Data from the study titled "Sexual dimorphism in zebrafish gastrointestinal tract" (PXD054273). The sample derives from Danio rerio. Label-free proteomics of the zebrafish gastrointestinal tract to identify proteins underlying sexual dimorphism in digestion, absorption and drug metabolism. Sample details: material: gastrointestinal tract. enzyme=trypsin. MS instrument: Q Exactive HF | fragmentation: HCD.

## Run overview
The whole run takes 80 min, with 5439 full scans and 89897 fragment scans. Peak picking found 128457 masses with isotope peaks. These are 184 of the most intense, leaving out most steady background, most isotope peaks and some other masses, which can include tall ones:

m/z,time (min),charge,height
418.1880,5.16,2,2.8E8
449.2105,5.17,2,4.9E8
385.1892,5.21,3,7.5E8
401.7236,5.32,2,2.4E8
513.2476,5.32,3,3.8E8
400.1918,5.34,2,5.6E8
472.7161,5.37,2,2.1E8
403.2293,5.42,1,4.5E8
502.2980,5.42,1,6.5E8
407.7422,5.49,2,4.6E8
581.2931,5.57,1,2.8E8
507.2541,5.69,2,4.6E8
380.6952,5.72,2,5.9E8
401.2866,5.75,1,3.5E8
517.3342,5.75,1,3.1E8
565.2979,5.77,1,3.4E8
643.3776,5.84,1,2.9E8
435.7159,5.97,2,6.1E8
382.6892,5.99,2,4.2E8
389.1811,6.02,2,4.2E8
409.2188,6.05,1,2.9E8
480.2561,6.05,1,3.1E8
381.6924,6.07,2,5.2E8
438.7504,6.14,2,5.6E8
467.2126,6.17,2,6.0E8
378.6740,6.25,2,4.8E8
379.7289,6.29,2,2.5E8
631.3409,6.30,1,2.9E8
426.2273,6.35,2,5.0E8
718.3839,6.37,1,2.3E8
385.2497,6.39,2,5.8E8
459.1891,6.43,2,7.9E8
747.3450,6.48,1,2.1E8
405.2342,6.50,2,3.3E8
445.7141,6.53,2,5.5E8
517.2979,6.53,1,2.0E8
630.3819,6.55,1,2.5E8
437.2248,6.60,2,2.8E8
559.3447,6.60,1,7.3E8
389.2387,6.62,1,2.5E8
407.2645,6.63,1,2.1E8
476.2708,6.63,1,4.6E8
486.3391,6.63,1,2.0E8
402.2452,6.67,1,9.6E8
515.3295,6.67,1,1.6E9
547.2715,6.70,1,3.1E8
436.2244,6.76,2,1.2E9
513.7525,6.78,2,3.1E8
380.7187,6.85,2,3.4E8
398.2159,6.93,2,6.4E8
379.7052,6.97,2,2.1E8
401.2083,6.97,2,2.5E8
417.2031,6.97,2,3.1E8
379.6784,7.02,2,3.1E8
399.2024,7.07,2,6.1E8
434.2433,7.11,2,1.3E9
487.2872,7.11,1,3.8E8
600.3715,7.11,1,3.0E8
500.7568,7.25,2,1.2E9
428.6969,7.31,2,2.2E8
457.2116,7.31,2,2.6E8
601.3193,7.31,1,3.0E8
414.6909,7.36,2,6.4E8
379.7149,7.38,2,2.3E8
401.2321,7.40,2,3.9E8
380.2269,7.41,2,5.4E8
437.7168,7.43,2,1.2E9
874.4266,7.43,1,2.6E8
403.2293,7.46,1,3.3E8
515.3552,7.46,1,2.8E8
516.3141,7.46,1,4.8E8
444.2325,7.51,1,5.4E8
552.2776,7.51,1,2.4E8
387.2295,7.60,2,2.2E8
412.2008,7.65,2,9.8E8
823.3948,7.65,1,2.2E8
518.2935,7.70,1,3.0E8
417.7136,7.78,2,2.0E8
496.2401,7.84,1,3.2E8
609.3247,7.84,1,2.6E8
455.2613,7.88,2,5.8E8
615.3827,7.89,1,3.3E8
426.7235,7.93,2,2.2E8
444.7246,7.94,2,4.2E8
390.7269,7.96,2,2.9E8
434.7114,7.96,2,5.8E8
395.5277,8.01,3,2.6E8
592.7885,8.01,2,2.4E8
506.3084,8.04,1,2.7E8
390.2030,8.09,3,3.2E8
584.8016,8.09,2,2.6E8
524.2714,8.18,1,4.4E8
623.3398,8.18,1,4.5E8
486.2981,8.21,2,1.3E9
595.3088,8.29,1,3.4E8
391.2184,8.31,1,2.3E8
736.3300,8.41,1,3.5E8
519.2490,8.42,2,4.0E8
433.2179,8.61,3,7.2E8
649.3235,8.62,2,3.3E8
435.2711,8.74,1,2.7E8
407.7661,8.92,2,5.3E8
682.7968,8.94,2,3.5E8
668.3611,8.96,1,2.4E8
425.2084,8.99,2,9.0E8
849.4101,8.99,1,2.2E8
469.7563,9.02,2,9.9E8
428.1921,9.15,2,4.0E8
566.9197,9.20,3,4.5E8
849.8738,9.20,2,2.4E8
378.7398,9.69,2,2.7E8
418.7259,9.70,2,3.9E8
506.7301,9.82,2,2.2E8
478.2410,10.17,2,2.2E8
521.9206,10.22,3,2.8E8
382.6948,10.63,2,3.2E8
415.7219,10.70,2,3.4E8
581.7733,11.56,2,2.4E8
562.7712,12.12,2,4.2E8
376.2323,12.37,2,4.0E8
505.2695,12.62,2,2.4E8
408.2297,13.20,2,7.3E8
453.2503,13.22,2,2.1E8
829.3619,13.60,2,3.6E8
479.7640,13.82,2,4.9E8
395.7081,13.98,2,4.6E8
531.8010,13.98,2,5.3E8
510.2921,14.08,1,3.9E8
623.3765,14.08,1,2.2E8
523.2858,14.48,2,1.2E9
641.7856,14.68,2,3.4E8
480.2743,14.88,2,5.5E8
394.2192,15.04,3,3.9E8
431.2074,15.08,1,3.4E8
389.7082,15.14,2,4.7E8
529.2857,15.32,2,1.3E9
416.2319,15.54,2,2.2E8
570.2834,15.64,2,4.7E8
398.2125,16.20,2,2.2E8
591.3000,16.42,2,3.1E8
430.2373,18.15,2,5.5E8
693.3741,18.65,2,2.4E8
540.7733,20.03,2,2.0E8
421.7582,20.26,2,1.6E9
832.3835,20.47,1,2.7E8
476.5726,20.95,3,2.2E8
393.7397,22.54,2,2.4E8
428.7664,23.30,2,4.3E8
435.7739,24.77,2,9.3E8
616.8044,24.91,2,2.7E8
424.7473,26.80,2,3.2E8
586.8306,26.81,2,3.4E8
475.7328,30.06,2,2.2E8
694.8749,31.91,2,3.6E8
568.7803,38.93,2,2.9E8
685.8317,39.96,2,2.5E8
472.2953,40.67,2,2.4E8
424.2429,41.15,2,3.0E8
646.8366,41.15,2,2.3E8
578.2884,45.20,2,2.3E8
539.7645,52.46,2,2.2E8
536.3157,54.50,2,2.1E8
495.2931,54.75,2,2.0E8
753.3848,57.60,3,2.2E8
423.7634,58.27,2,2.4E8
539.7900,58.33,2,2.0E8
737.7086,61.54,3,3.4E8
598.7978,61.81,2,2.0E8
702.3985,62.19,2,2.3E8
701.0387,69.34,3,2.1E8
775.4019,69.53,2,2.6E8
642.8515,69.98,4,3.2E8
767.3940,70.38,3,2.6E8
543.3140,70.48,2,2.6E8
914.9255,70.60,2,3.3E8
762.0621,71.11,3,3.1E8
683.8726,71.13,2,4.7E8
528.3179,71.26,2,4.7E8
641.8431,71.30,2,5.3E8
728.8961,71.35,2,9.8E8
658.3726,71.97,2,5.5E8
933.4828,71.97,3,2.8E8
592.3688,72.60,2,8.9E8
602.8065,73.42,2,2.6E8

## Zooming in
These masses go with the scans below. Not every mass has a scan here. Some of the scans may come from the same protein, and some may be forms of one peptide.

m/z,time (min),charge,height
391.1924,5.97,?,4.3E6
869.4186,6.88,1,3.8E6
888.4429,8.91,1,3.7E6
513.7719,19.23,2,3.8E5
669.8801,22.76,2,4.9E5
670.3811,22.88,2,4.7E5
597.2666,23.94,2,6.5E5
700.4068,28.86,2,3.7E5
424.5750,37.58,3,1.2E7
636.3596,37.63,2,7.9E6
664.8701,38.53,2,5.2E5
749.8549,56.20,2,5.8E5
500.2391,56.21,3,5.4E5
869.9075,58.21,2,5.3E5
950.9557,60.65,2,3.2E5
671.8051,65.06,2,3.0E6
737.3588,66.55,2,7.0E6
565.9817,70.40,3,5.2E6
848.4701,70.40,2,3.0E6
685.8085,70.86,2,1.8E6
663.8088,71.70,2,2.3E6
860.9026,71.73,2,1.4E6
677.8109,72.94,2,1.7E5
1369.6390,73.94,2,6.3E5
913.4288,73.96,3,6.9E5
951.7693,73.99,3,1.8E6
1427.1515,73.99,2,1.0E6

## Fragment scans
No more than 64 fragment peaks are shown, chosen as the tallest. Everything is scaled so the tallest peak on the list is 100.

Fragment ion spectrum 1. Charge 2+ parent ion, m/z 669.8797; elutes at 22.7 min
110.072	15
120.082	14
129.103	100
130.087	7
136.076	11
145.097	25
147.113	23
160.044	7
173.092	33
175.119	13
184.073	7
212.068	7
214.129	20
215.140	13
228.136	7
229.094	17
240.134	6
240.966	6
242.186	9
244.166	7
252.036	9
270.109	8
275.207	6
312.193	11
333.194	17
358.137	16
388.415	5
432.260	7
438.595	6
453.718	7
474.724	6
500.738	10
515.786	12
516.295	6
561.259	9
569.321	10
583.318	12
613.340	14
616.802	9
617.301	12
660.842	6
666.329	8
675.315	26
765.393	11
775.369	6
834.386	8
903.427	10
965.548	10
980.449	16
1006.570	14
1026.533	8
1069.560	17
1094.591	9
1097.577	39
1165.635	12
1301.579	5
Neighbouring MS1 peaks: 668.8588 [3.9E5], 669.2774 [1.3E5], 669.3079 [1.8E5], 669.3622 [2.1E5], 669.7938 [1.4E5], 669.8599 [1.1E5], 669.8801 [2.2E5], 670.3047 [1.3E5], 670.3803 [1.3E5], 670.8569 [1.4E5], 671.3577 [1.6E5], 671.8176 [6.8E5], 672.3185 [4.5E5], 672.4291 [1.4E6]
Interpretation: LKADTQIHVWK
Est. probability: 0.98
Competing matches: nothing close
Fragment matches:
mz,ion
147.113,y1 +K
333.194,y2 +W
432.260,y3 +V
569.321,y4 +H
1026.533,y8
1097.577,y9 +A
613.340,y10(2+) +K
242.186,b2 +LK
1006.570,b9
129.103,y1-H2O
130.087,y1-NH3
110.072,immonium H

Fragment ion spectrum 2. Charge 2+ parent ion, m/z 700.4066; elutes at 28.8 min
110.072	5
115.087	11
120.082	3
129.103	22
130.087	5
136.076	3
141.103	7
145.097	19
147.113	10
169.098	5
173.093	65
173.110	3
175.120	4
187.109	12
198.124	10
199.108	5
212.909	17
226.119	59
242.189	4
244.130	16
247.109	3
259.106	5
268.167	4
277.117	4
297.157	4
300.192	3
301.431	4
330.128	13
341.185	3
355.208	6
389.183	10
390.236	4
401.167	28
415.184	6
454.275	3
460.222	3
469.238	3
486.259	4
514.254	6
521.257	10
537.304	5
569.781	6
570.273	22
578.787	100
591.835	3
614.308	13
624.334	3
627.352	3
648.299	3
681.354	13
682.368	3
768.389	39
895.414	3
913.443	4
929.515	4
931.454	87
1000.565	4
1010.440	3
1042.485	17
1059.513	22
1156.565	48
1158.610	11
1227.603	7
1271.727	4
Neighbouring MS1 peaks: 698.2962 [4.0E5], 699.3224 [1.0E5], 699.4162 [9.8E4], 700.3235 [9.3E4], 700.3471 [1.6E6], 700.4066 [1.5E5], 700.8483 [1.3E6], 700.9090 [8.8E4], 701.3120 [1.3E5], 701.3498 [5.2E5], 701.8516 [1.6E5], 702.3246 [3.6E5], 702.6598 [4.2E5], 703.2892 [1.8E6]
Interpretation: KLSAASFQIVHAK
Est. probability: 0.70
Competing matches: nothing close
Fragment matches:
mz,ion
147.113,y1 +K
355.208,y3 +HA
454.275,y4 +V
929.515,y8
1000.565,y9 +A
1158.610,y11 +SA
1271.727,y12 +L
242.189,b2 +KL
591.835,b11(2+)
627.352,b12(2+) +A
129.103,y1-H2O
130.087,y1-NH3
110.072,immonium H
120.082,immonium F

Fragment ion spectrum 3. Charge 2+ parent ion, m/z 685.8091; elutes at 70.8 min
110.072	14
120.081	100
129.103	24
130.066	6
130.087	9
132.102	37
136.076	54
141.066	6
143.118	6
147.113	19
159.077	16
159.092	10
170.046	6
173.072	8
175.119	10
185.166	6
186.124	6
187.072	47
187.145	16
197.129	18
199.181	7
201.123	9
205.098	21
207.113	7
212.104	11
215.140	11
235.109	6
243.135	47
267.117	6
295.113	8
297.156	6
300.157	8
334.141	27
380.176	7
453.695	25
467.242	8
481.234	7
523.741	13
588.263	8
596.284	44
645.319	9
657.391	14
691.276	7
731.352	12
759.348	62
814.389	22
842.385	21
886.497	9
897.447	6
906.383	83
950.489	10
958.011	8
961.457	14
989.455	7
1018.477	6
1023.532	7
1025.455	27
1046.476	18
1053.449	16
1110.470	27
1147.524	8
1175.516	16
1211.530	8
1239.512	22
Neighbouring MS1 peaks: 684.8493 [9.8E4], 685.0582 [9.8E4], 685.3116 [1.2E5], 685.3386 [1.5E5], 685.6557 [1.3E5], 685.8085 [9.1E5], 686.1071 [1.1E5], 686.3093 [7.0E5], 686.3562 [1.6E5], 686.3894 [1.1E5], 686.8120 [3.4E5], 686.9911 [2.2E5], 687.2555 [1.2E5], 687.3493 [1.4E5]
Interpretation: RYFEYM(ox)FGEL
Est. probability: 0.99
Competing matches: nothing close
Fragment matches:
mz,ion
132.102,y1 +L
467.242,b3 +RYF
596.284,b4 +E
759.348,b5 +Y
380.176,b5(2+)
906.383,b6 +M(ox)
453.695,b6(2+)
1053.449,b7 +F
1110.470,b8 +G
1239.512,b9 +E
243.135,y2-H2O
300.157,y3-H2O
842.385,b6-CH4SO
989.455,b7-CH4SO
1046.476,b8-CH4SO
1175.516,b9-CH4SO
731.352,a5
1025.455,a7
159.077,int GE-CO
187.072,int GE
205.098,int FG
267.117,int M(ox)F-CO
295.113,int M(ox)F
334.141,int FGE
120.081,immonium F
136.076,immonium Y

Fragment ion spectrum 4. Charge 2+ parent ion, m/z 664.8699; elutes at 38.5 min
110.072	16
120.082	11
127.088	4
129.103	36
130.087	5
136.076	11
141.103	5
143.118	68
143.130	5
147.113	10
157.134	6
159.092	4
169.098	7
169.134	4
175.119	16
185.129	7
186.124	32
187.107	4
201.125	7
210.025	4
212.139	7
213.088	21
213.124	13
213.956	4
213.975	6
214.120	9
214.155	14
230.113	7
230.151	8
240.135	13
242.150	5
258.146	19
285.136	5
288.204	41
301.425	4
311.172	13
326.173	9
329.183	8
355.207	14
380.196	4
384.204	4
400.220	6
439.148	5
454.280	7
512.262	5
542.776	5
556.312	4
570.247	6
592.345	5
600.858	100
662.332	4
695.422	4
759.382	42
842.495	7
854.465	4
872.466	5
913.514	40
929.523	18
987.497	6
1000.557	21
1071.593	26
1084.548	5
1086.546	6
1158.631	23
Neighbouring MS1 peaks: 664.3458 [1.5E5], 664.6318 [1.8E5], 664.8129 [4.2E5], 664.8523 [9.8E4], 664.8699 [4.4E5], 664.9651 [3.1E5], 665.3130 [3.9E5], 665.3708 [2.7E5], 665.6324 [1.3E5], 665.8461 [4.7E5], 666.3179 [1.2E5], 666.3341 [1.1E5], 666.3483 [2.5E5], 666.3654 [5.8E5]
Interpretation: (cam)-LSAASFQIVHAK
Est. probability: 0.80
Competing matches: nothing close
Fragment matches:
mz,ion
147.113,y1 +K
355.207,y3 +HA
454.280,y4 +V
695.422,y6 +QI
842.495,y7 +F
929.523,y8 +S
1000.557,y9 +A
1071.593,y10 +A
1158.631,y11 +S
258.146,b2 +(cam)-LS
329.183,b3 +A
400.220,b4 +A
129.103,y1-H2O
130.087,y1-NH3
201.125,y2-NH3
240.135,b2-H2O
311.172,b3-H2O
143.118,a1
230.151,a2
230.113,int SAA
110.072,immonium H
120.082,immonium F

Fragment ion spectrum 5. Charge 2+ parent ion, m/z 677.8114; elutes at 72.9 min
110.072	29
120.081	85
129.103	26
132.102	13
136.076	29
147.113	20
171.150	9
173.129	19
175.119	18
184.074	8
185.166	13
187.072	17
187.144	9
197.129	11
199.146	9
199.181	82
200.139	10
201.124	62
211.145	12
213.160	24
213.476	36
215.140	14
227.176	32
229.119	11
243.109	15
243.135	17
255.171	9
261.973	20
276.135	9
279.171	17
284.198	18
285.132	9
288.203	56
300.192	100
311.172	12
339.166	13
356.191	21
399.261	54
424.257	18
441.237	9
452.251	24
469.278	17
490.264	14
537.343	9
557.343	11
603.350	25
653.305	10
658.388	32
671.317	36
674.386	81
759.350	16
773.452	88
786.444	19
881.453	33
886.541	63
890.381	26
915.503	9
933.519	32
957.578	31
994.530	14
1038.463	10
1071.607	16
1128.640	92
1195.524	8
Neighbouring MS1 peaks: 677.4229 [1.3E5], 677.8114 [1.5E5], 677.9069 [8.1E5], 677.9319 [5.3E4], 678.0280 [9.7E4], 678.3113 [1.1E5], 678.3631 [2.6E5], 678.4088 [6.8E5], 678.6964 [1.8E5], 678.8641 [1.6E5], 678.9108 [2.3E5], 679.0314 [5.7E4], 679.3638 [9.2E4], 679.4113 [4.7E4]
Interpretation: no reliable match

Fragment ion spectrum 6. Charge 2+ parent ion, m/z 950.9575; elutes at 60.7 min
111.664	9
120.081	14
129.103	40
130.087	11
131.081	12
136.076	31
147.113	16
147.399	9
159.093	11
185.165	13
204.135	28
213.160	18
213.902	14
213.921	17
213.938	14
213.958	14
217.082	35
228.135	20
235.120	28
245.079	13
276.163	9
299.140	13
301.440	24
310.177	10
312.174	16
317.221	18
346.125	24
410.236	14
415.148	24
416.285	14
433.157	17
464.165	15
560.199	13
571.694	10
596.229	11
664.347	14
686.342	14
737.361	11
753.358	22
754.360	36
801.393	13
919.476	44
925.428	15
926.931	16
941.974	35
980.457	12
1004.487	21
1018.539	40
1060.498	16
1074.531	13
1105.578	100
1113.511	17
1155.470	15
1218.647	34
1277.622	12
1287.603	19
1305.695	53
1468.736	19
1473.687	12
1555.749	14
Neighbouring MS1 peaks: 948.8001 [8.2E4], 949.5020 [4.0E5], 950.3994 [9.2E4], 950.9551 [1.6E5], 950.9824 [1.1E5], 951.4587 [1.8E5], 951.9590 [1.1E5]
Interpretation: not identified

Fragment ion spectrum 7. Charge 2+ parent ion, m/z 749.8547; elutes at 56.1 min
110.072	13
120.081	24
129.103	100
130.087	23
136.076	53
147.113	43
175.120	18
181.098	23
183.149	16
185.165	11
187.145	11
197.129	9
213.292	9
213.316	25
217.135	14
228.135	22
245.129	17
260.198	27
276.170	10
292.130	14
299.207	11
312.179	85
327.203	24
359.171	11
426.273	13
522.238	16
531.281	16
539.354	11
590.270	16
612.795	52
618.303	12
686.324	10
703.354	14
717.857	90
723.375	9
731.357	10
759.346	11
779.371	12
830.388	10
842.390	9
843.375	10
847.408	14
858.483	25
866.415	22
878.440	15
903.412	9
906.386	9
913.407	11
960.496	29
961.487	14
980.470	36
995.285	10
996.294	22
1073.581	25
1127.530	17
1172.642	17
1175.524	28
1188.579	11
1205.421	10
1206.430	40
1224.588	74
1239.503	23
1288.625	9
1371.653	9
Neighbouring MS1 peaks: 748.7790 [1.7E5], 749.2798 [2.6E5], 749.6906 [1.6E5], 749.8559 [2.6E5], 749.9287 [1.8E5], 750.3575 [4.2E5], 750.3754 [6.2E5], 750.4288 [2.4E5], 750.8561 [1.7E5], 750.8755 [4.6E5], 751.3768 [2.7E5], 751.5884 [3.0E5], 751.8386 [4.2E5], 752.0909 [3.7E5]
Relative to scan 3, this peptide measures about 128.09 Da heavier. The peaks in common include that scan's b5, b6 and b9. Shifted by that mass: scan 3's y1 to 260.198 (y2 here).
Interpretation: RYFEYM(ox)FGELK
Est. probability: 0.99
Competing matches: nothing close
Fragment matches:
mz,ion
147.113,y1 +K
260.198,y2 +L
903.412,y7
590.270,y9(2+) +FE
759.346,b5
906.386,b6 +M(ox)
1239.503,b9 +FGE
129.103,y1-H2O
130.087,y1-NH3
717.857,prec-CH4SO(2+)
120.081,immonium F
136.076,immonium Y
Probably co-isolated: KFPFNYIYDHR/2 at m/z 750.38, with y1 175.120, b2 276.170, y2 312.179, y5 703.354, y6 866.415, y8 1127.530, b9 1188.579, y10 1371.653

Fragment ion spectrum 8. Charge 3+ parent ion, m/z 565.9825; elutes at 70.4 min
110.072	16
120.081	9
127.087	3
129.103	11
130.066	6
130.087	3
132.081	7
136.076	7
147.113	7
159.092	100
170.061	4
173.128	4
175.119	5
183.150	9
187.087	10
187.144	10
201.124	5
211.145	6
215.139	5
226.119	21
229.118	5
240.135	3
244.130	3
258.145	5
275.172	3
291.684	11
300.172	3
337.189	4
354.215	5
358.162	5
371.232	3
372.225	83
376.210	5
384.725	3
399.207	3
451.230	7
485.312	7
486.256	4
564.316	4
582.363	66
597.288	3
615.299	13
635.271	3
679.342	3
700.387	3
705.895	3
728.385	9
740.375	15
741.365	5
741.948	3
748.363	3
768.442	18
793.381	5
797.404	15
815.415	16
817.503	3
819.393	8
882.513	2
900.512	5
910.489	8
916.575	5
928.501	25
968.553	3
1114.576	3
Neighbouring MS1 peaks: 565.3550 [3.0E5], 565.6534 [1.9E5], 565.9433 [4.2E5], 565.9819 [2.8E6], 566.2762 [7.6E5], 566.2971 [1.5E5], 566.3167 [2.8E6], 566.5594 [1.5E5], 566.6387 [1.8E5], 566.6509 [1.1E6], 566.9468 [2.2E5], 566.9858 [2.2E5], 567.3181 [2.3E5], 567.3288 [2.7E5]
Interpretation: KELDEISLWPLPQK
Est. probability: 0.99
Competing matches: nothing close
Fragment matches:
mz,ion
147.113,y1 +K
275.172,y2 +Q
372.225,y3 +P
485.312,y4 +L
582.363,y5 +P
291.684,y5(2+)
768.442,y6 +W
384.725,y6(2+)
968.553,y8 +SL
258.145,b2 +KE
371.232,b3 +L
486.256,b4 +D
615.299,b5 +E
728.385,b6 +I
815.415,b7 +S
928.501,b8 +L
1114.576,b9 +W
129.103,y1-H2O
130.087,y1-NH3
354.215,y3-H2O
376.210,y6-NH3(2+)
240.135,b2-H2O
597.288,b5-H2O
797.404,b7-H2O
399.207,b7-H2O(2+)
910.489,b8-H2O
700.387,a6
173.128,int IS-CO
183.150,int PL-CO
201.124,int IS
211.145,int PL
226.119,int PQ
229.118,int LD
300.172,int LW
358.162,int ELD
159.092,immonium W

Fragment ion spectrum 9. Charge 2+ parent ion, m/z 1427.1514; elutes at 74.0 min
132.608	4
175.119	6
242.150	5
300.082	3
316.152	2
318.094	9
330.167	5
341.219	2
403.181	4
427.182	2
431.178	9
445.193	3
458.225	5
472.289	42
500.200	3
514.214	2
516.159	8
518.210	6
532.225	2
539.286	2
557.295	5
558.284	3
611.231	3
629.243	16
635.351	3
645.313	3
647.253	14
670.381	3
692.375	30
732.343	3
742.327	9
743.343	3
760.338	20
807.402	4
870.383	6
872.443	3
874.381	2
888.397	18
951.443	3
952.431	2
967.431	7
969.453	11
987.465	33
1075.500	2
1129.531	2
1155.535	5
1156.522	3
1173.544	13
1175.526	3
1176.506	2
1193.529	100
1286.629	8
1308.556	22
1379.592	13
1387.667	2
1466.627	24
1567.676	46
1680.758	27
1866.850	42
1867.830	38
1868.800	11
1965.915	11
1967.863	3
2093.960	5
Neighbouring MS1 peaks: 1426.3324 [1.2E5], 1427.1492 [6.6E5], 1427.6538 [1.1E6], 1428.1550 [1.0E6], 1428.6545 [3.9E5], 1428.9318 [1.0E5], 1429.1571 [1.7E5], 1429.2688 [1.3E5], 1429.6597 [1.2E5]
Interpretation: DSDLSELQVWITSADPEC(cam)DGYPSLR
Est. probability: 0.99
Competing matches: nothing close
Fragment matches:
mz,ion
175.119,y1 +R
472.289,y4 +PSL
635.351,y5 +Y
692.375,y6 +G
807.402,y7 +D
967.431,y8 +C(cam)
1193.529,y10 +PE
1308.556,y11 +D
1379.592,y12 +A
1466.627,y13 +S
1567.676,y14 +T
1680.758,y15 +I
1866.850,y16 +W
1965.915,y17 +V
2093.960,y18 +Q
318.094,b3 +DSD
431.178,b4 +L
518.210,b5 +S
647.253,b6 +E
760.338,b7 +L
888.397,b8 +Q
987.465,b9 +V
1173.544,b10 +W
1286.629,b11 +I
1387.667,b12 +T
1175.526,y10-H2O
1176.506,y10-NH3
300.082,b3-H2O
500.200,b5-H2O
629.243,b6-H2O
742.327,b7-H2O
870.383,b8-H2O
969.453,b9-H2O
1155.535,b10-H2O
1156.522,b10-NH3
403.181,a4
732.343,a7
242.150,int LQ
316.152,int SDL
330.167,int LSE
341.219,int LQV
445.193,int DLSE
458.225,int SELQ

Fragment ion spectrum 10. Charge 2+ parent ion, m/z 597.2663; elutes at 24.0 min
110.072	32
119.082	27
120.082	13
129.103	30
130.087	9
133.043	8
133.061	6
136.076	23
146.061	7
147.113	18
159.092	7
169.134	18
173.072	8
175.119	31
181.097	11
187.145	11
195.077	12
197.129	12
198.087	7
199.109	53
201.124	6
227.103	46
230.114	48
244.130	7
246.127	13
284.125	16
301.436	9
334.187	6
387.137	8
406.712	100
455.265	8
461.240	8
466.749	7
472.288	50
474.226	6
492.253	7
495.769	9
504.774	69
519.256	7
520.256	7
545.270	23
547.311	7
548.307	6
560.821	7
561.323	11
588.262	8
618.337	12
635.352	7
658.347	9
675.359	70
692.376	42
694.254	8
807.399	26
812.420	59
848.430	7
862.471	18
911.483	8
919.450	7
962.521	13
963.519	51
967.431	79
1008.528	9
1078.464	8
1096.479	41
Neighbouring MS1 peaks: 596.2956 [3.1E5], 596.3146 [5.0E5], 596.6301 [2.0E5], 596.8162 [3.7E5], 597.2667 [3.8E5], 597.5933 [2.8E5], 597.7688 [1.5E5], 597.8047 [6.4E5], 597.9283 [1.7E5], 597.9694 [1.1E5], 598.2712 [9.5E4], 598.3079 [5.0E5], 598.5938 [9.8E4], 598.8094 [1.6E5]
Against scan 9, the neutral mass is about 1659.77 Da lighter. The peaks in common include that scan's y1, y4, y5, y6, y7 and y8.
Interpretation: PEC(cam)DGYPSLR
Est. probability: 0.99
Competing matches: nothing close
Fragment matches:
mz,ion
175.119,y1 +R
472.288,y4 +PSL
635.352,y5 +Y
692.376,y6 +G
807.399,y7 +D
967.431,y8 +C(cam)
1096.479,y9 +E
227.103,b2 +PE
387.137,b3 +C(cam)
455.265,y4-NH3
1078.464,y9-H2O
199.109,a2
588.262,prec-H2O(2+)
461.240,int YPSL
133.043,immonium C(cam)
136.076,immonium Y

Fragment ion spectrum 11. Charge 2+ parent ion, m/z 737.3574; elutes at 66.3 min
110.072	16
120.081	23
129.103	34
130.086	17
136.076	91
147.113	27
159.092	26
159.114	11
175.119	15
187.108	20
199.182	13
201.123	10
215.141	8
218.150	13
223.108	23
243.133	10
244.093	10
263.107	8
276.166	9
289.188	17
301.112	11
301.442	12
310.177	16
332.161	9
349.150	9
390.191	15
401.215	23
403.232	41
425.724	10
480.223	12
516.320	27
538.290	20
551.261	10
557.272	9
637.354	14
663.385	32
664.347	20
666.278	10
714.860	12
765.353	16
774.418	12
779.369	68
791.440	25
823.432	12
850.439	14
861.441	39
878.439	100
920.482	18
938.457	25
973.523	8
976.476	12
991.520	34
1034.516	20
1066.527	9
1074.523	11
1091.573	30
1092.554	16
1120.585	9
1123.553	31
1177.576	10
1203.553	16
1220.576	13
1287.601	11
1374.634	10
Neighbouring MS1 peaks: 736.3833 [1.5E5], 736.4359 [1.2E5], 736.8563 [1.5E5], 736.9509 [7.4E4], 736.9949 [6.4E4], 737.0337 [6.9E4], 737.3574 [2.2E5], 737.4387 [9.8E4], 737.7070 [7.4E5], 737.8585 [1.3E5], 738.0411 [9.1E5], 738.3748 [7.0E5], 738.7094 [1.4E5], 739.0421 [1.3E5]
Interpretation: VSYGQDWVDIYK with an M+1 precursor
Est. probability: 0.99
Competing matches: nothing close
Fragment matches:
mz,ion
147.113,y1 +K
310.177,y2 +Y
538.290,y4 +DI
637.354,y5 +V
823.432,y6 +W
938.457,y7 +D
1066.527,y8 +Q
1123.553,y9 +G
187.108,b2 +VS
129.103,y1-H2O
130.086,y1-NH3
332.161,b3-H2O
159.114,a2
301.112,int GQD
349.150,int YGQ
136.076,immonium Y
159.092,immonium W

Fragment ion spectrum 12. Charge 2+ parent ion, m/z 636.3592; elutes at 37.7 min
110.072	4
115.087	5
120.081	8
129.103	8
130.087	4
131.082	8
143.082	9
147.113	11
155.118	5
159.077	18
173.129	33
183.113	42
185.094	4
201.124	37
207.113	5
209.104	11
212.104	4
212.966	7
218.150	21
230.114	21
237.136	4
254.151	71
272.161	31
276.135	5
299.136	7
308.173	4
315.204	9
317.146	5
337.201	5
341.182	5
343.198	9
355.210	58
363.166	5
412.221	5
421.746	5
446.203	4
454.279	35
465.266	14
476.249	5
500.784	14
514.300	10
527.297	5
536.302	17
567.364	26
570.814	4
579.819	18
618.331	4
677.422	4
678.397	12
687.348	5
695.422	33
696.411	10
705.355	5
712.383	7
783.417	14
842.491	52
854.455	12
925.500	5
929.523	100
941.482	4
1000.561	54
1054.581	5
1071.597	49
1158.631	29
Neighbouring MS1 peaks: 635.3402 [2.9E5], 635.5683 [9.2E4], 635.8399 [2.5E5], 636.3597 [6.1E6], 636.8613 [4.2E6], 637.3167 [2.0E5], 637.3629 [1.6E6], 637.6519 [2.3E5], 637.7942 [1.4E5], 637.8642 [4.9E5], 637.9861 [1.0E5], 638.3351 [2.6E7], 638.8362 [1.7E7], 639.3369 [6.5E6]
Interpretation: LSAASFQIVHAK
Est. probability: 0.99
Competing matches: nothing close
Fragment matches:
mz,ion
147.113,y1 +K
218.150,y2 +A
355.210,y3 +H
454.279,y4 +V
567.364,y5 +I
695.422,y6 +Q
842.491,y7 +F
421.746,y7(2+)
929.523,y8 +S
465.266,y8(2+)
1000.561,y9 +A
500.784,y9(2+)
1071.597,y10 +A
536.302,y10(2+)
1158.631,y11 +S
579.819,y11(2+)
201.124,b2 +LS
272.161,b3 +A
343.198,b4 +A
705.355,b7 +SFQ
1054.581,b10 +IVH
129.103,y1-H2O
130.087,y1-NH3
337.201,y3-H2O
678.397,y6-NH3
527.297,y10-H2O(2+)
570.814,y11-H2O(2+)
183.113,b2-H2O
254.151,b3-H2O
412.221,b5-H2O
687.348,b7-H2O
173.129,a2
315.204,a4
115.087,int AA-CO
131.082,int SA-CO
143.082,int AA
159.077,int SA
209.104,int HA
212.104,int SAA-H2O
230.114,int SAA
237.136,int VH
276.135,int FQ
308.173,int VHA
317.146,int SAAS
363.166,int SFQ
476.249,int SFQI
110.072,immonium H
120.081,immonium F

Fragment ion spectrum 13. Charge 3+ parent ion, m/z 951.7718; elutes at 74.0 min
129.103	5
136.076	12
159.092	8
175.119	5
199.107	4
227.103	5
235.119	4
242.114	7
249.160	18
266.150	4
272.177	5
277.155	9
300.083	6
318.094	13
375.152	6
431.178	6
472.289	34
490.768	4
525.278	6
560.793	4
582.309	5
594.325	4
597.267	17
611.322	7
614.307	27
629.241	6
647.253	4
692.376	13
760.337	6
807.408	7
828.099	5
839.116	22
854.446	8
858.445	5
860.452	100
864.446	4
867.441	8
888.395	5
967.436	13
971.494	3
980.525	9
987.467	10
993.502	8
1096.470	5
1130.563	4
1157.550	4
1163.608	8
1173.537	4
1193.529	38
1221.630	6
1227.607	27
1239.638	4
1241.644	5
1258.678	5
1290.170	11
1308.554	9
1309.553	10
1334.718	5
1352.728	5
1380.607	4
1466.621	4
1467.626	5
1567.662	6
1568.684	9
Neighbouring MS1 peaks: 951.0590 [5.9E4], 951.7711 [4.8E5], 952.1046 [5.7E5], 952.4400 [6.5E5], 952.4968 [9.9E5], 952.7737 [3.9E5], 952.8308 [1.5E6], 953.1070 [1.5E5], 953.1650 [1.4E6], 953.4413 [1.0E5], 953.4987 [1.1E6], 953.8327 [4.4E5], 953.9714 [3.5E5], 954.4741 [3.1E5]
The same neutral mass as scan 9, in a different charge state and at about the same time. The peaks in common include that scan's y4, y6, y7, y8, y10, y11, y13 and y14.
Interpretation: DSDLSELQVWITSADPEC(cam)DGYPSLR
Est. probability: 0.99
Competing matches: nothing close
Fragment matches:
mz,ion
175.119,y1 +R
472.289,y4 +PSL
692.376,y6 +GY
807.408,y7 +D
967.436,y8 +C(cam)
1096.470,y9 +E
1193.529,y10 +P
597.267,y10(2+)
1308.554,y11 +D
1466.621,y13 +SA
1567.662,y14 +T
318.094,b3 +DSD
431.178,b4 +L
647.253,b6 +SE
760.337,b7 +L
888.395,b8 +Q
987.467,b9 +V
1173.537,b10 +W
300.083,b3-H2O
629.241,b6-H2O
375.152,int TSAD
136.076,immonium Y
159.092,immonium W
1309.553,y11 13C
1467.626,y13 13C

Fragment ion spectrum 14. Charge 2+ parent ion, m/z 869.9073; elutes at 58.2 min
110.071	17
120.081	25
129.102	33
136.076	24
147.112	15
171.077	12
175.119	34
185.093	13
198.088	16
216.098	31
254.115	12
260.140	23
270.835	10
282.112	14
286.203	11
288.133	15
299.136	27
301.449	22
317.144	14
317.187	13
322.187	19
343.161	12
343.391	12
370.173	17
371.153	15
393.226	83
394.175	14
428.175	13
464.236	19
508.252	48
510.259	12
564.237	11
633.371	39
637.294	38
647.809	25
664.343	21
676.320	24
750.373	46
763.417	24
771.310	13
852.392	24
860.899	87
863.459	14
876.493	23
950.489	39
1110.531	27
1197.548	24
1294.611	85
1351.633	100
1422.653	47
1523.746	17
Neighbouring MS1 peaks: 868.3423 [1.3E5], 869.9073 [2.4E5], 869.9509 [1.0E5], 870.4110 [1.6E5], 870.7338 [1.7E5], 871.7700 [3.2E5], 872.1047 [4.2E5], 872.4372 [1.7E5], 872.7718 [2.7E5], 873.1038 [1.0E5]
Interpretation: QSTAGPSC(cam)SLLEN(deam)AFR
Est. probability: 0.99
Competing matches: nothing close
Fragment matches:
mz,ion
175.119,y1 +R
322.187,y2 +F
393.226,y3 +A
508.252,y4 +N(deam)
637.294,y5 +E
750.373,y6 +L
863.459,y7 +L
950.489,y8 +S
1110.531,y9 +C(cam)
1197.548,y10 +S
1294.611,y11 +P
647.809,y11(2+)
1351.633,y12 +G
676.320,y12(2+)
1422.653,y13 +A
216.098,b2 +QS
317.144,b3 +T
198.088,b2-H2O
299.136,b3-H2O
370.173,b4-H2O
371.153,b4-NH3
428.175,b5-NH3
771.310,b8-H2O
860.899,prec-H2O(2+)
185.093,int PS
120.081,immonium F

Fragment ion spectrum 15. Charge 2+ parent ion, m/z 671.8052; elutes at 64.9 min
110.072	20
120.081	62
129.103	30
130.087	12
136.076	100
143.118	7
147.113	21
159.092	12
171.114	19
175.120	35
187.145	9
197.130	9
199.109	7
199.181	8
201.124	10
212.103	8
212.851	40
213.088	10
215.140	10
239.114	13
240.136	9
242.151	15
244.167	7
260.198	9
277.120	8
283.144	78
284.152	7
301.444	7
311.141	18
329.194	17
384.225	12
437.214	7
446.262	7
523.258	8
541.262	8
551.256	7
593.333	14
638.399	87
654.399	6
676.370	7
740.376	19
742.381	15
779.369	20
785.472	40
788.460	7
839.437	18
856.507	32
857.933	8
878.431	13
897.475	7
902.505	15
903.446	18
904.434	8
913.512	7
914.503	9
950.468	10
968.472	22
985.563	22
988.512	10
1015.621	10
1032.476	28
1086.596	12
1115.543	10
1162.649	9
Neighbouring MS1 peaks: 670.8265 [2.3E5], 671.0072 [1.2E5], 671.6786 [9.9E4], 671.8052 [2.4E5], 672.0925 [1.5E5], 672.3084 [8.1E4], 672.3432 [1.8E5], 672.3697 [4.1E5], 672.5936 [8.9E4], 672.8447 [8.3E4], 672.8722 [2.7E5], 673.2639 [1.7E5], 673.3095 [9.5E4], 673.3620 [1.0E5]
Interpretation: YFEYM(ox)FGELK
Est. probability: 0.99
Competing matches: nothing close
Fragment matches:
mz,ion
147.113,y1 +K
260.198,y2 +L
446.262,y4 +GE
593.333,y5 +F
740.376,y6 +M(ox)
1032.476,y8 +EY
311.141,b2 +YF
129.103,y1-H2O
130.087,y1-NH3
676.370,y6-CH4SO
839.437,y7-CH4SO
968.472,y8-CH4SO
1115.543,y9-CH4SO
283.144,a2
120.081,immonium F
136.076,immonium Y
Probably co-isolated: GSLTEAFPVLPGR/2 at m/z 672.37, with y1 175.120, y3 329.194, y6 638.399, y7 785.472, y8 856.507, y10 1086.596

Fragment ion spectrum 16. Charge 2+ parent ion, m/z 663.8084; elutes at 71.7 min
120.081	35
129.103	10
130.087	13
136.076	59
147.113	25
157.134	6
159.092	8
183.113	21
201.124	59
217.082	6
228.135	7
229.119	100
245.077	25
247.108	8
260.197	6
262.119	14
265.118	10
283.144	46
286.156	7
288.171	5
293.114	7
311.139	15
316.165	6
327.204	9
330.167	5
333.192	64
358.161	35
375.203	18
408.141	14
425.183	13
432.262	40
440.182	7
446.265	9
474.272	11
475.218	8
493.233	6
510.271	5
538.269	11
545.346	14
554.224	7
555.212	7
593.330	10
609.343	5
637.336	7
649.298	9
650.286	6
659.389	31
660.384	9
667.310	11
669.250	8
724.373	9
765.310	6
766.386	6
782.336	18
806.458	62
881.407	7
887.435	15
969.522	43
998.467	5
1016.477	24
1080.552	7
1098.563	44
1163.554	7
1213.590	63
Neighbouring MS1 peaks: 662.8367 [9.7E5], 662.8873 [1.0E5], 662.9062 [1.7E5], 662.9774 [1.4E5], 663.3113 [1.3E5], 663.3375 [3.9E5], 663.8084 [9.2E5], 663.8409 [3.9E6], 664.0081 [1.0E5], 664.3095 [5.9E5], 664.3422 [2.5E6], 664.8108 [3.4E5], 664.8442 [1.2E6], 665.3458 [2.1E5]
Relative to scan 15, the neutral mass is about 15.99 Da lighter. Shared peaks include that scan's b2, y1, y2, y4 and y5. Shifted by that mass: scan 15's y6 to 724.373, y8 to 1016.477.
Interpretation: YFEYMFGELK
Est. probability: 0.99
Competing matches: nothing close
Fragment matches:
mz,ion
147.113,y1 +K
260.197,y2 +L
446.265,y4 +GE
593.330,y5 +F
724.373,y6 +M
887.435,y7 +Y
1016.477,y8 +E
1163.554,y9 +F
311.139,b2 +YF
440.182,b3 +E
129.103,y1-H2O
130.087,y1-NH3
998.467,y8-H2O
283.144,a2
120.081,immonium F
136.076,immonium Y

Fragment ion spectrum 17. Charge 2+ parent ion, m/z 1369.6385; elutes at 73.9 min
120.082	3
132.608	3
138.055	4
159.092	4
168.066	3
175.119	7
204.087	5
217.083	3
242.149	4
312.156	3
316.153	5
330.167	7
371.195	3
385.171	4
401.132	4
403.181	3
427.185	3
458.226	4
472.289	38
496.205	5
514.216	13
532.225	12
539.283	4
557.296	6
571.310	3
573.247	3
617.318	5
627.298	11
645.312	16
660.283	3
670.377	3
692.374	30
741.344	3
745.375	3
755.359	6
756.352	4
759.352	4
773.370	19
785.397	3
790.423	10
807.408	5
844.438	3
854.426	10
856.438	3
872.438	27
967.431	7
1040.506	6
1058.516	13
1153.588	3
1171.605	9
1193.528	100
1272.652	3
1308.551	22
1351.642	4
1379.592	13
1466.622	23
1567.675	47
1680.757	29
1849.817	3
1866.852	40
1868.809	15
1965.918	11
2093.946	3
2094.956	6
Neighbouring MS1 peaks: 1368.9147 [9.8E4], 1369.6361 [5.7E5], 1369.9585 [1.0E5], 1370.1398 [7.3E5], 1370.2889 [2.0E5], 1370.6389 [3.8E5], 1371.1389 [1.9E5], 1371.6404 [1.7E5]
Against scan 9, the neutral mass is about 115.03 Da lighter. Recurring here: that scan's y11, y12, y13, y14, y15, y16, y17 and y18. Moved by the same mass: scan 9's b4 to 316.153 (b3 here), b5 to 403.181 (b4 here), b6 to 532.225 (b5 here), b7 to 645.312 (b6 here), b8 to 773.370 (b7 here).
Interpretation: SDLSELQVWITSADPEC(cam)DGYPSLR
Est. probability: 0.99
Competing matches: nothing close
Fragment matches:
mz,ion
175.119,y1 +R
472.289,y4 +PSL
692.374,y6 +GY
807.408,y7 +D
967.431,y8 +C(cam)
1193.528,y10 +PE
1308.551,y11 +D
1379.592,y12 +A
1466.622,y13 +S
1567.675,y14 +T
1680.757,y15 +I
1866.852,y16 +W
1965.918,y17 +V
2093.946,y18 +Q
316.153,b3 +SDL
403.181,b4 +S
532.225,b5 +E
645.312,b6 +L
773.370,b7 +Q
872.438,b8 +V
1058.516,b9 +W
1171.605,b10 +I
1272.652,b11 +T
1849.817,y16-NH3
385.171,b4-H2O
514.216,b5-H2O
627.298,b6-H2O
755.359,b7-H2O
756.352,b7-NH3
854.426,b8-H2O
1040.506,b9-H2O
1153.588,b10-H2O
617.318,a6
745.375,a7
844.438,a8
217.083,int SE
242.149,int LQ
312.156,int LSE-H2O
330.167,int LSE
371.195,int ELQ
458.226,int SELQ
159.092,immonium W
2094.956,y18 13C

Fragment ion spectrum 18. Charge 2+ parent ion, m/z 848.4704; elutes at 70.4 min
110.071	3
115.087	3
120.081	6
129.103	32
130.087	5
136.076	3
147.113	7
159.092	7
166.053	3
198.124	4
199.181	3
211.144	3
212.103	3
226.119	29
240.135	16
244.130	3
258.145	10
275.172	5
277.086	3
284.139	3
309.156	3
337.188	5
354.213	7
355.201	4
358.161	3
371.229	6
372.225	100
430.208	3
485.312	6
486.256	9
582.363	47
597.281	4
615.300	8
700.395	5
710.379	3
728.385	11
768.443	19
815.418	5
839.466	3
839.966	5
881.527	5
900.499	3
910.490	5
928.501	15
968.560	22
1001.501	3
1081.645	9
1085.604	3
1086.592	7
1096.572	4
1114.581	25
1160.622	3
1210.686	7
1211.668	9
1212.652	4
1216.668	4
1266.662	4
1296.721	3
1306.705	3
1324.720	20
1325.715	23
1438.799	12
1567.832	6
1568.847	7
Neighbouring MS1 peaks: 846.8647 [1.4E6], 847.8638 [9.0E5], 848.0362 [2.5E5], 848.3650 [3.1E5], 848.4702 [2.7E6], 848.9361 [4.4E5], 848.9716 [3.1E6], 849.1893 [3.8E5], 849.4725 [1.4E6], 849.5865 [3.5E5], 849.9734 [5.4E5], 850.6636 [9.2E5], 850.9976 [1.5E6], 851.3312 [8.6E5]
The same neutral mass as scan 8, in a different charge state and at about the same time. Shared peaks include scan 8's b9, y1, y2, y3, y4, y5, y6 and y8.
Interpretation: KELDEISLWPLPQK
Est. probability: 0.99
Competing matches: nothing close
Fragment matches:
mz,ion
147.113,y1 +K
275.172,y2 +Q
372.225,y3 +P
485.312,y4 +L
582.363,y5 +P
768.443,y6 +W
881.527,y7 +L
968.560,y8 +S
1081.645,y9 +I
1210.686,y10 +E
1325.715,y11 +D
1438.799,y12 +L
1567.832,y13 +E
258.145,b2 +KE
371.229,b3 +L
486.256,b4 +D
615.300,b5 +E
728.385,b6 +I
815.418,b7 +S
928.501,b8 +L
1114.581,b9 +W
1324.720,b11 +PL
129.103,y1-H2O
130.087,y1-NH3
354.213,y3-H2O
355.201,y3-NH3
240.135,b2-H2O
710.379,b6-H2O
910.490,b8-H2O
1096.572,b9-H2O
1306.705,b11-H2O
700.395,a6
1086.592,a9
1296.721,a11
839.466,prec-H2O(2+)
839.966,prec-NH3(2+)
198.124,int PQ-CO
211.144,int PL
226.119,int PQ
284.139,int WP
358.161,int ELD
159.092,immonium W
1568.847,y13 13C

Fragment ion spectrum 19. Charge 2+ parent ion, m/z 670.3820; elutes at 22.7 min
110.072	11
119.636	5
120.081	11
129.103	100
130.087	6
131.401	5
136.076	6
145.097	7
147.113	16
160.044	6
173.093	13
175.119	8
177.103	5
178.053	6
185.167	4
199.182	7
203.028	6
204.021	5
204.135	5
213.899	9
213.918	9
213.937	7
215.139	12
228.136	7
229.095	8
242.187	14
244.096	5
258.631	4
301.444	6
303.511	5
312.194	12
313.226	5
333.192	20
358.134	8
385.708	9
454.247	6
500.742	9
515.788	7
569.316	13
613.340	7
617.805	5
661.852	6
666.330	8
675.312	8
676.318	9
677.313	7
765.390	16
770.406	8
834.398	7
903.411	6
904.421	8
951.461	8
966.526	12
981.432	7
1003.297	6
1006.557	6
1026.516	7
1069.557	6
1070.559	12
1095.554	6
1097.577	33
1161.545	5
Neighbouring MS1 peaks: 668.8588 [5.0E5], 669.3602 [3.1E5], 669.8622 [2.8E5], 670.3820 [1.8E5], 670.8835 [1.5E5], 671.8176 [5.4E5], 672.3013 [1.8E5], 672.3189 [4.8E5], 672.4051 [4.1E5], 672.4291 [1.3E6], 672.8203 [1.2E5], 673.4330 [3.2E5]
Interpretation: LKADTQIHVWK with an M+1 precursor
Est. probability: 0.99
Competing matches: nothing close
Fragment matches:
mz,ion
147.113,y1 +K
333.192,y2 +W
569.316,y4 +HV
1026.516,y8
1097.577,y9 +A
613.340,y10(2+) +K
242.187,b2 +LK
313.226,b3 +A
454.247,b8(2+)
1006.557,b9 +V
129.103,y1-H2O
130.087,y1-NH3
110.072,immonium H

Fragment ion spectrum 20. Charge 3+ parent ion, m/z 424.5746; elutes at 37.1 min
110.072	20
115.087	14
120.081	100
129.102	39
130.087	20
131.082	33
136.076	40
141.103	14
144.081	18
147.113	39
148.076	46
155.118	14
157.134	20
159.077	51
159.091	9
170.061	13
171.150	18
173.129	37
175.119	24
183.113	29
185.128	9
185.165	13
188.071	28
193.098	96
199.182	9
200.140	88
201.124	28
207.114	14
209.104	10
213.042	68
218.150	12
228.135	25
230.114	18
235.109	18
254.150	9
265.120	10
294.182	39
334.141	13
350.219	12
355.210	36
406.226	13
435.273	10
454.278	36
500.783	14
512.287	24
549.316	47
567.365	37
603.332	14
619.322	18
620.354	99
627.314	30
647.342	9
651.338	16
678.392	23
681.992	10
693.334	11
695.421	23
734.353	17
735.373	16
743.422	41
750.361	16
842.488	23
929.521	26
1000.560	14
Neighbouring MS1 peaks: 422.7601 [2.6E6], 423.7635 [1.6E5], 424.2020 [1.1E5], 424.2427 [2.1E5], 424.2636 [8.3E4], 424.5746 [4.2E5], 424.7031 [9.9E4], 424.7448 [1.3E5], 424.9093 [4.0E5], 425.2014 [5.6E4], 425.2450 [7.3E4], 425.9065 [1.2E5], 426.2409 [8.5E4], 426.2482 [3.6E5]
Same neutral mass as scan 12, in a different charge state. The peaks in common include that scan's y3, y4, y5, y6, y7, y8, y9 and y9(2+).
Interpretation: LSAASFQIVHAK
Est. probability: 0.99
Competing matches: nothing close
Fragment matches:
mz,ion
147.113,y1 +K
218.150,y2 +A
355.210,y3 +H
454.278,y4 +V
567.365,y5 +I
695.421,y6 +Q
842.488,y7 +F
929.521,y8 +S
1000.560,y9 +A
500.783,y9(2+)
201.124,b2 +LS
129.102,y1-H2O
130.087,y1-NH3
200.140,y2-H2O
678.392,y6-NH3
183.113,b2-H2O
254.150,b3-H2O
173.129,a2
230.114,int SAA
350.219,int IVH
110.072,immonium H
120.081,immonium F

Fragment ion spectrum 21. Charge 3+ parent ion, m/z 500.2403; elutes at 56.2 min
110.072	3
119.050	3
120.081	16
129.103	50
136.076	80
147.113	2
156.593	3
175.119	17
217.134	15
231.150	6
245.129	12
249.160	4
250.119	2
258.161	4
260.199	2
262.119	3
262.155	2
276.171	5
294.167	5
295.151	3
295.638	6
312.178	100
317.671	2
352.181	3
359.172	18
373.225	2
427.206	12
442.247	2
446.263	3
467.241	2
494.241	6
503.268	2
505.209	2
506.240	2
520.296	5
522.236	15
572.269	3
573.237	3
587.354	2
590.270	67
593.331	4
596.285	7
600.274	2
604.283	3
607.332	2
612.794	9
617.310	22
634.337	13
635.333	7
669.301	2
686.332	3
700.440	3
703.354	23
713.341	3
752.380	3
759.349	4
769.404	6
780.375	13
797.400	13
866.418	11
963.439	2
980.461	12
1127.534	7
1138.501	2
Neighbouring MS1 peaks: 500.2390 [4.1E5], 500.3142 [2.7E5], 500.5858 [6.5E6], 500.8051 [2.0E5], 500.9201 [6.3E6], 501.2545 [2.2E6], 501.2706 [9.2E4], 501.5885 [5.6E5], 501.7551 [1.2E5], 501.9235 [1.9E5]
The same neutral mass as scan 7, at another charge and at about the same time. The peaks in common include scan 7's b5, y1, y2 and y9(2+).
Interpretation: RYFEYM(ox)FGELK
Est. probability: 0.99
Competing matches: nothing close
Fragment matches:
mz,ion
147.113,y1 +K
260.199,y2 +L
446.263,y4 +GE
593.331,y5 +F
590.270,y9(2+)
467.241,b3 +RYF
596.285,b4 +E
759.349,b5 +Y
129.103,y1-H2O
494.241,prec-H2O(3+)
120.081,immonium F
136.076,immonium Y
Probably co-isolated: KFPFNYIYDHR/3 at m/z 500.59, with y1 175.119, b2 276.171, y2 312.178, b3 373.225, y3 427.206, b4 520.296, b5 634.337, y5 703.354, b6 797.400, y6 866.418, y7 980.461, y8 1127.534

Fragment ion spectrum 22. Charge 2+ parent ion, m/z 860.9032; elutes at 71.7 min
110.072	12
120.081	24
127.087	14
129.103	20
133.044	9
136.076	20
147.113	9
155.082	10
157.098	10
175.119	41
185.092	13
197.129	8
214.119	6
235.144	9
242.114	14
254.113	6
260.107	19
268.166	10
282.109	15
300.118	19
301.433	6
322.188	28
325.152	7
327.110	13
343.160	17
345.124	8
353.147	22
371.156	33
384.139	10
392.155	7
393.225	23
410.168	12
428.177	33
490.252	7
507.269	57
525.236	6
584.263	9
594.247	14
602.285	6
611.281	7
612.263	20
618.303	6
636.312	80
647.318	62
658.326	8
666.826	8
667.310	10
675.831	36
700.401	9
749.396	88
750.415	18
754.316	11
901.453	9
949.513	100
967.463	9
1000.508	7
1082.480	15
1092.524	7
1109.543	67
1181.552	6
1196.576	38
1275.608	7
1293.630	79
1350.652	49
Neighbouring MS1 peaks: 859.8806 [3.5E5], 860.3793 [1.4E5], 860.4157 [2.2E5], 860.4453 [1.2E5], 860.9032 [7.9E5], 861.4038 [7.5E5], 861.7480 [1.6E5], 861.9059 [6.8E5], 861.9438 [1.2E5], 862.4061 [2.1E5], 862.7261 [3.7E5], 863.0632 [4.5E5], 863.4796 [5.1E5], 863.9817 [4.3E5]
Against scan 14, this peptide measures about 18.01 Da lighter. Recurring here: scan 14's y1, y2 and y3.
Interpretation: (pyro)-QSTAGPSC(cam)SLLENAFR
Est. probability: 0.99
Competing matches: nothing close
Fragment matches:
mz,ion
175.119,y1 +R
322.188,y2 +F
393.225,y3 +A
507.269,y4 +N
636.312,y5 +E
749.396,y6 +L
949.513,y8 +SL
1109.543,y9 +C(cam)
1196.576,y10 +S
1293.630,y11 +P
647.318,y11(2+)
1350.652,y12 +G
675.831,y12(2+)
300.118,b3 +(pyro)-QST
371.156,b4 +A
428.177,b5 +G
525.236,b6 +P
612.263,b7 +S
618.303,y5-H2O
1092.524,y9-NH3
1275.608,y11-H2O
666.826,y12-H2O(2+)
667.310,y12-NH3(2+)
282.109,b3-H2O
353.147,b4-H2O
410.168,b5-H2O
343.160,a4
127.087,int GP-CO
155.082,int GP
157.098,int PS-CO
185.092,int PS
242.114,int GPS
327.110,int PSC(cam)-H2O
345.124,int PSC(cam)
658.326,int PSC(cam)SLL
120.081,immonium F
133.044,immonium C(cam)

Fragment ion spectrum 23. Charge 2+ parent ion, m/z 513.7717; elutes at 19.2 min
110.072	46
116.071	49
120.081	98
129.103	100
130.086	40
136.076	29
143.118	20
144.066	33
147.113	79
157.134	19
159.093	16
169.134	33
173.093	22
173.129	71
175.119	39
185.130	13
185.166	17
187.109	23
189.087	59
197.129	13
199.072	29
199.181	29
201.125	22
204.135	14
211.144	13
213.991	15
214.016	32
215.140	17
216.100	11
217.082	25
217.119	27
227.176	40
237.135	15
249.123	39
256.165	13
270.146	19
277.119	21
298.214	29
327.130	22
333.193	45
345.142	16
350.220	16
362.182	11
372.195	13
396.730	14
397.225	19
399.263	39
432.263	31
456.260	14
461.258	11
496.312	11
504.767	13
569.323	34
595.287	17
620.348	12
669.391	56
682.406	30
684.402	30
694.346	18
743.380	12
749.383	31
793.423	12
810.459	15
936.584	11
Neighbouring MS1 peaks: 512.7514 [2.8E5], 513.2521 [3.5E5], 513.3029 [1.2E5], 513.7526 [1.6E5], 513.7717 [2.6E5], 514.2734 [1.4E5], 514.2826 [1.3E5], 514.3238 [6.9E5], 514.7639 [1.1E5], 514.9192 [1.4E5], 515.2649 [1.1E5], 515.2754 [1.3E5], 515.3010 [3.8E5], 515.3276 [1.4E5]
Relative to scan 1, this peptide measures about 312.22 Da lighter. The peaks in common include scan 1's y1, y2, y3 and y4. Shifted by that mass: scan 1's b9 to 694.346 (b6 here).
Interpretation: DTQIHVWK
Est. probability: 0.99
Competing matches: nothing close
Fragment matches:
mz,ion
147.113,y1 +K
333.193,y2 +W
432.263,y3 +V
569.323,y4 +H
682.406,y5 +I
810.459,y6 +Q
456.260,y7(2+) +T
217.082,b2 +DT
345.142,b3 +Q
595.287,b5 +IH
694.346,b6 +V
129.103,y1-H2O
130.086,y1-NH3
397.225,y6-NH3(2+)
199.072,b2-H2O
327.130,b3-H2O
189.087,a2
504.767,prec-H2O(2+)
350.220,int IHV
110.072,immonium H
159.093,immonium W

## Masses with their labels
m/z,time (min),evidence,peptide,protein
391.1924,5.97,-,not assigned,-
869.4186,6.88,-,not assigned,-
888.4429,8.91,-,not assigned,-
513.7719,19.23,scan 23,DTQIHVWK,a variant or close relative of hexb
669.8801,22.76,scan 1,LKADTQIHVWK,a variant or close relative of hexb
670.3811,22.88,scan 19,LKADTQIHVWK with an M+1 precursor,a variant or close relative of hexb
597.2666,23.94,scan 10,PEC(cam)DGYPSLR,hexb
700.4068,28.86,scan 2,KLSAASFQIVHAK (uncertain),"hexb, if the peptide is right"
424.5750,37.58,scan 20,LSAASFQIVHAK,hexb
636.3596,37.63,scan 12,LSAASFQIVHAK,hexb
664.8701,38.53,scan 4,(cam)-LSAASFQIVHAK (uncertain),"hexb, if the peptide is right"
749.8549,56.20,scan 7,RYFEYM(ox)FGELK,hexb
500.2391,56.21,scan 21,RYFEYM(ox)FGELK,hexb
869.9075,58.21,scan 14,QSTAGPSC(cam)SLLEN(deam)AFR,hexb
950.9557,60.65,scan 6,not assigned,-
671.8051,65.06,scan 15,YFEYM(ox)FGELK,hexb
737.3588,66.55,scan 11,VSYGQDWVDIYK with an M+1 precursor,a variant or close relative of hexb
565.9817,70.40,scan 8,KELDEISLWPLPQK,hexb
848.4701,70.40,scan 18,KELDEISLWPLPQK,hexb
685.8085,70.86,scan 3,RYFEYM(ox)FGEL,hexb
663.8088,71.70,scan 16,YFEYMFGELK,hexb
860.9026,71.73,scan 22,(pyro)-QSTAGPSC(cam)SLLENAFR,hexb
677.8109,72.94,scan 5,not assigned,-
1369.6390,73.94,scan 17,SDLSELQVWITSADPEC(cam)DGYPSLR,hexb
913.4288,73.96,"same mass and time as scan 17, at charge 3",SDLSELQVWITSADPEC(cam)DGYPSLR,hexb
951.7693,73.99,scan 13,DSDLSELQVWITSADPEC(cam)DGYPSLR,hexb
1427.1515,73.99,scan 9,DSDLSELQVWITSADPEC(cam)DGYPSLR,hexb

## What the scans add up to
- Scans 1, 3, 7, 8, 9, 10, 11, 12, 13, 14, 15, 16, 17, 18, 19, 20, 21, 22 and 23: 12 peptides of Beta-hexosaminidase (hexb, A2BHD8) or of its close relatives. Scans 2 and 4 may belong here too.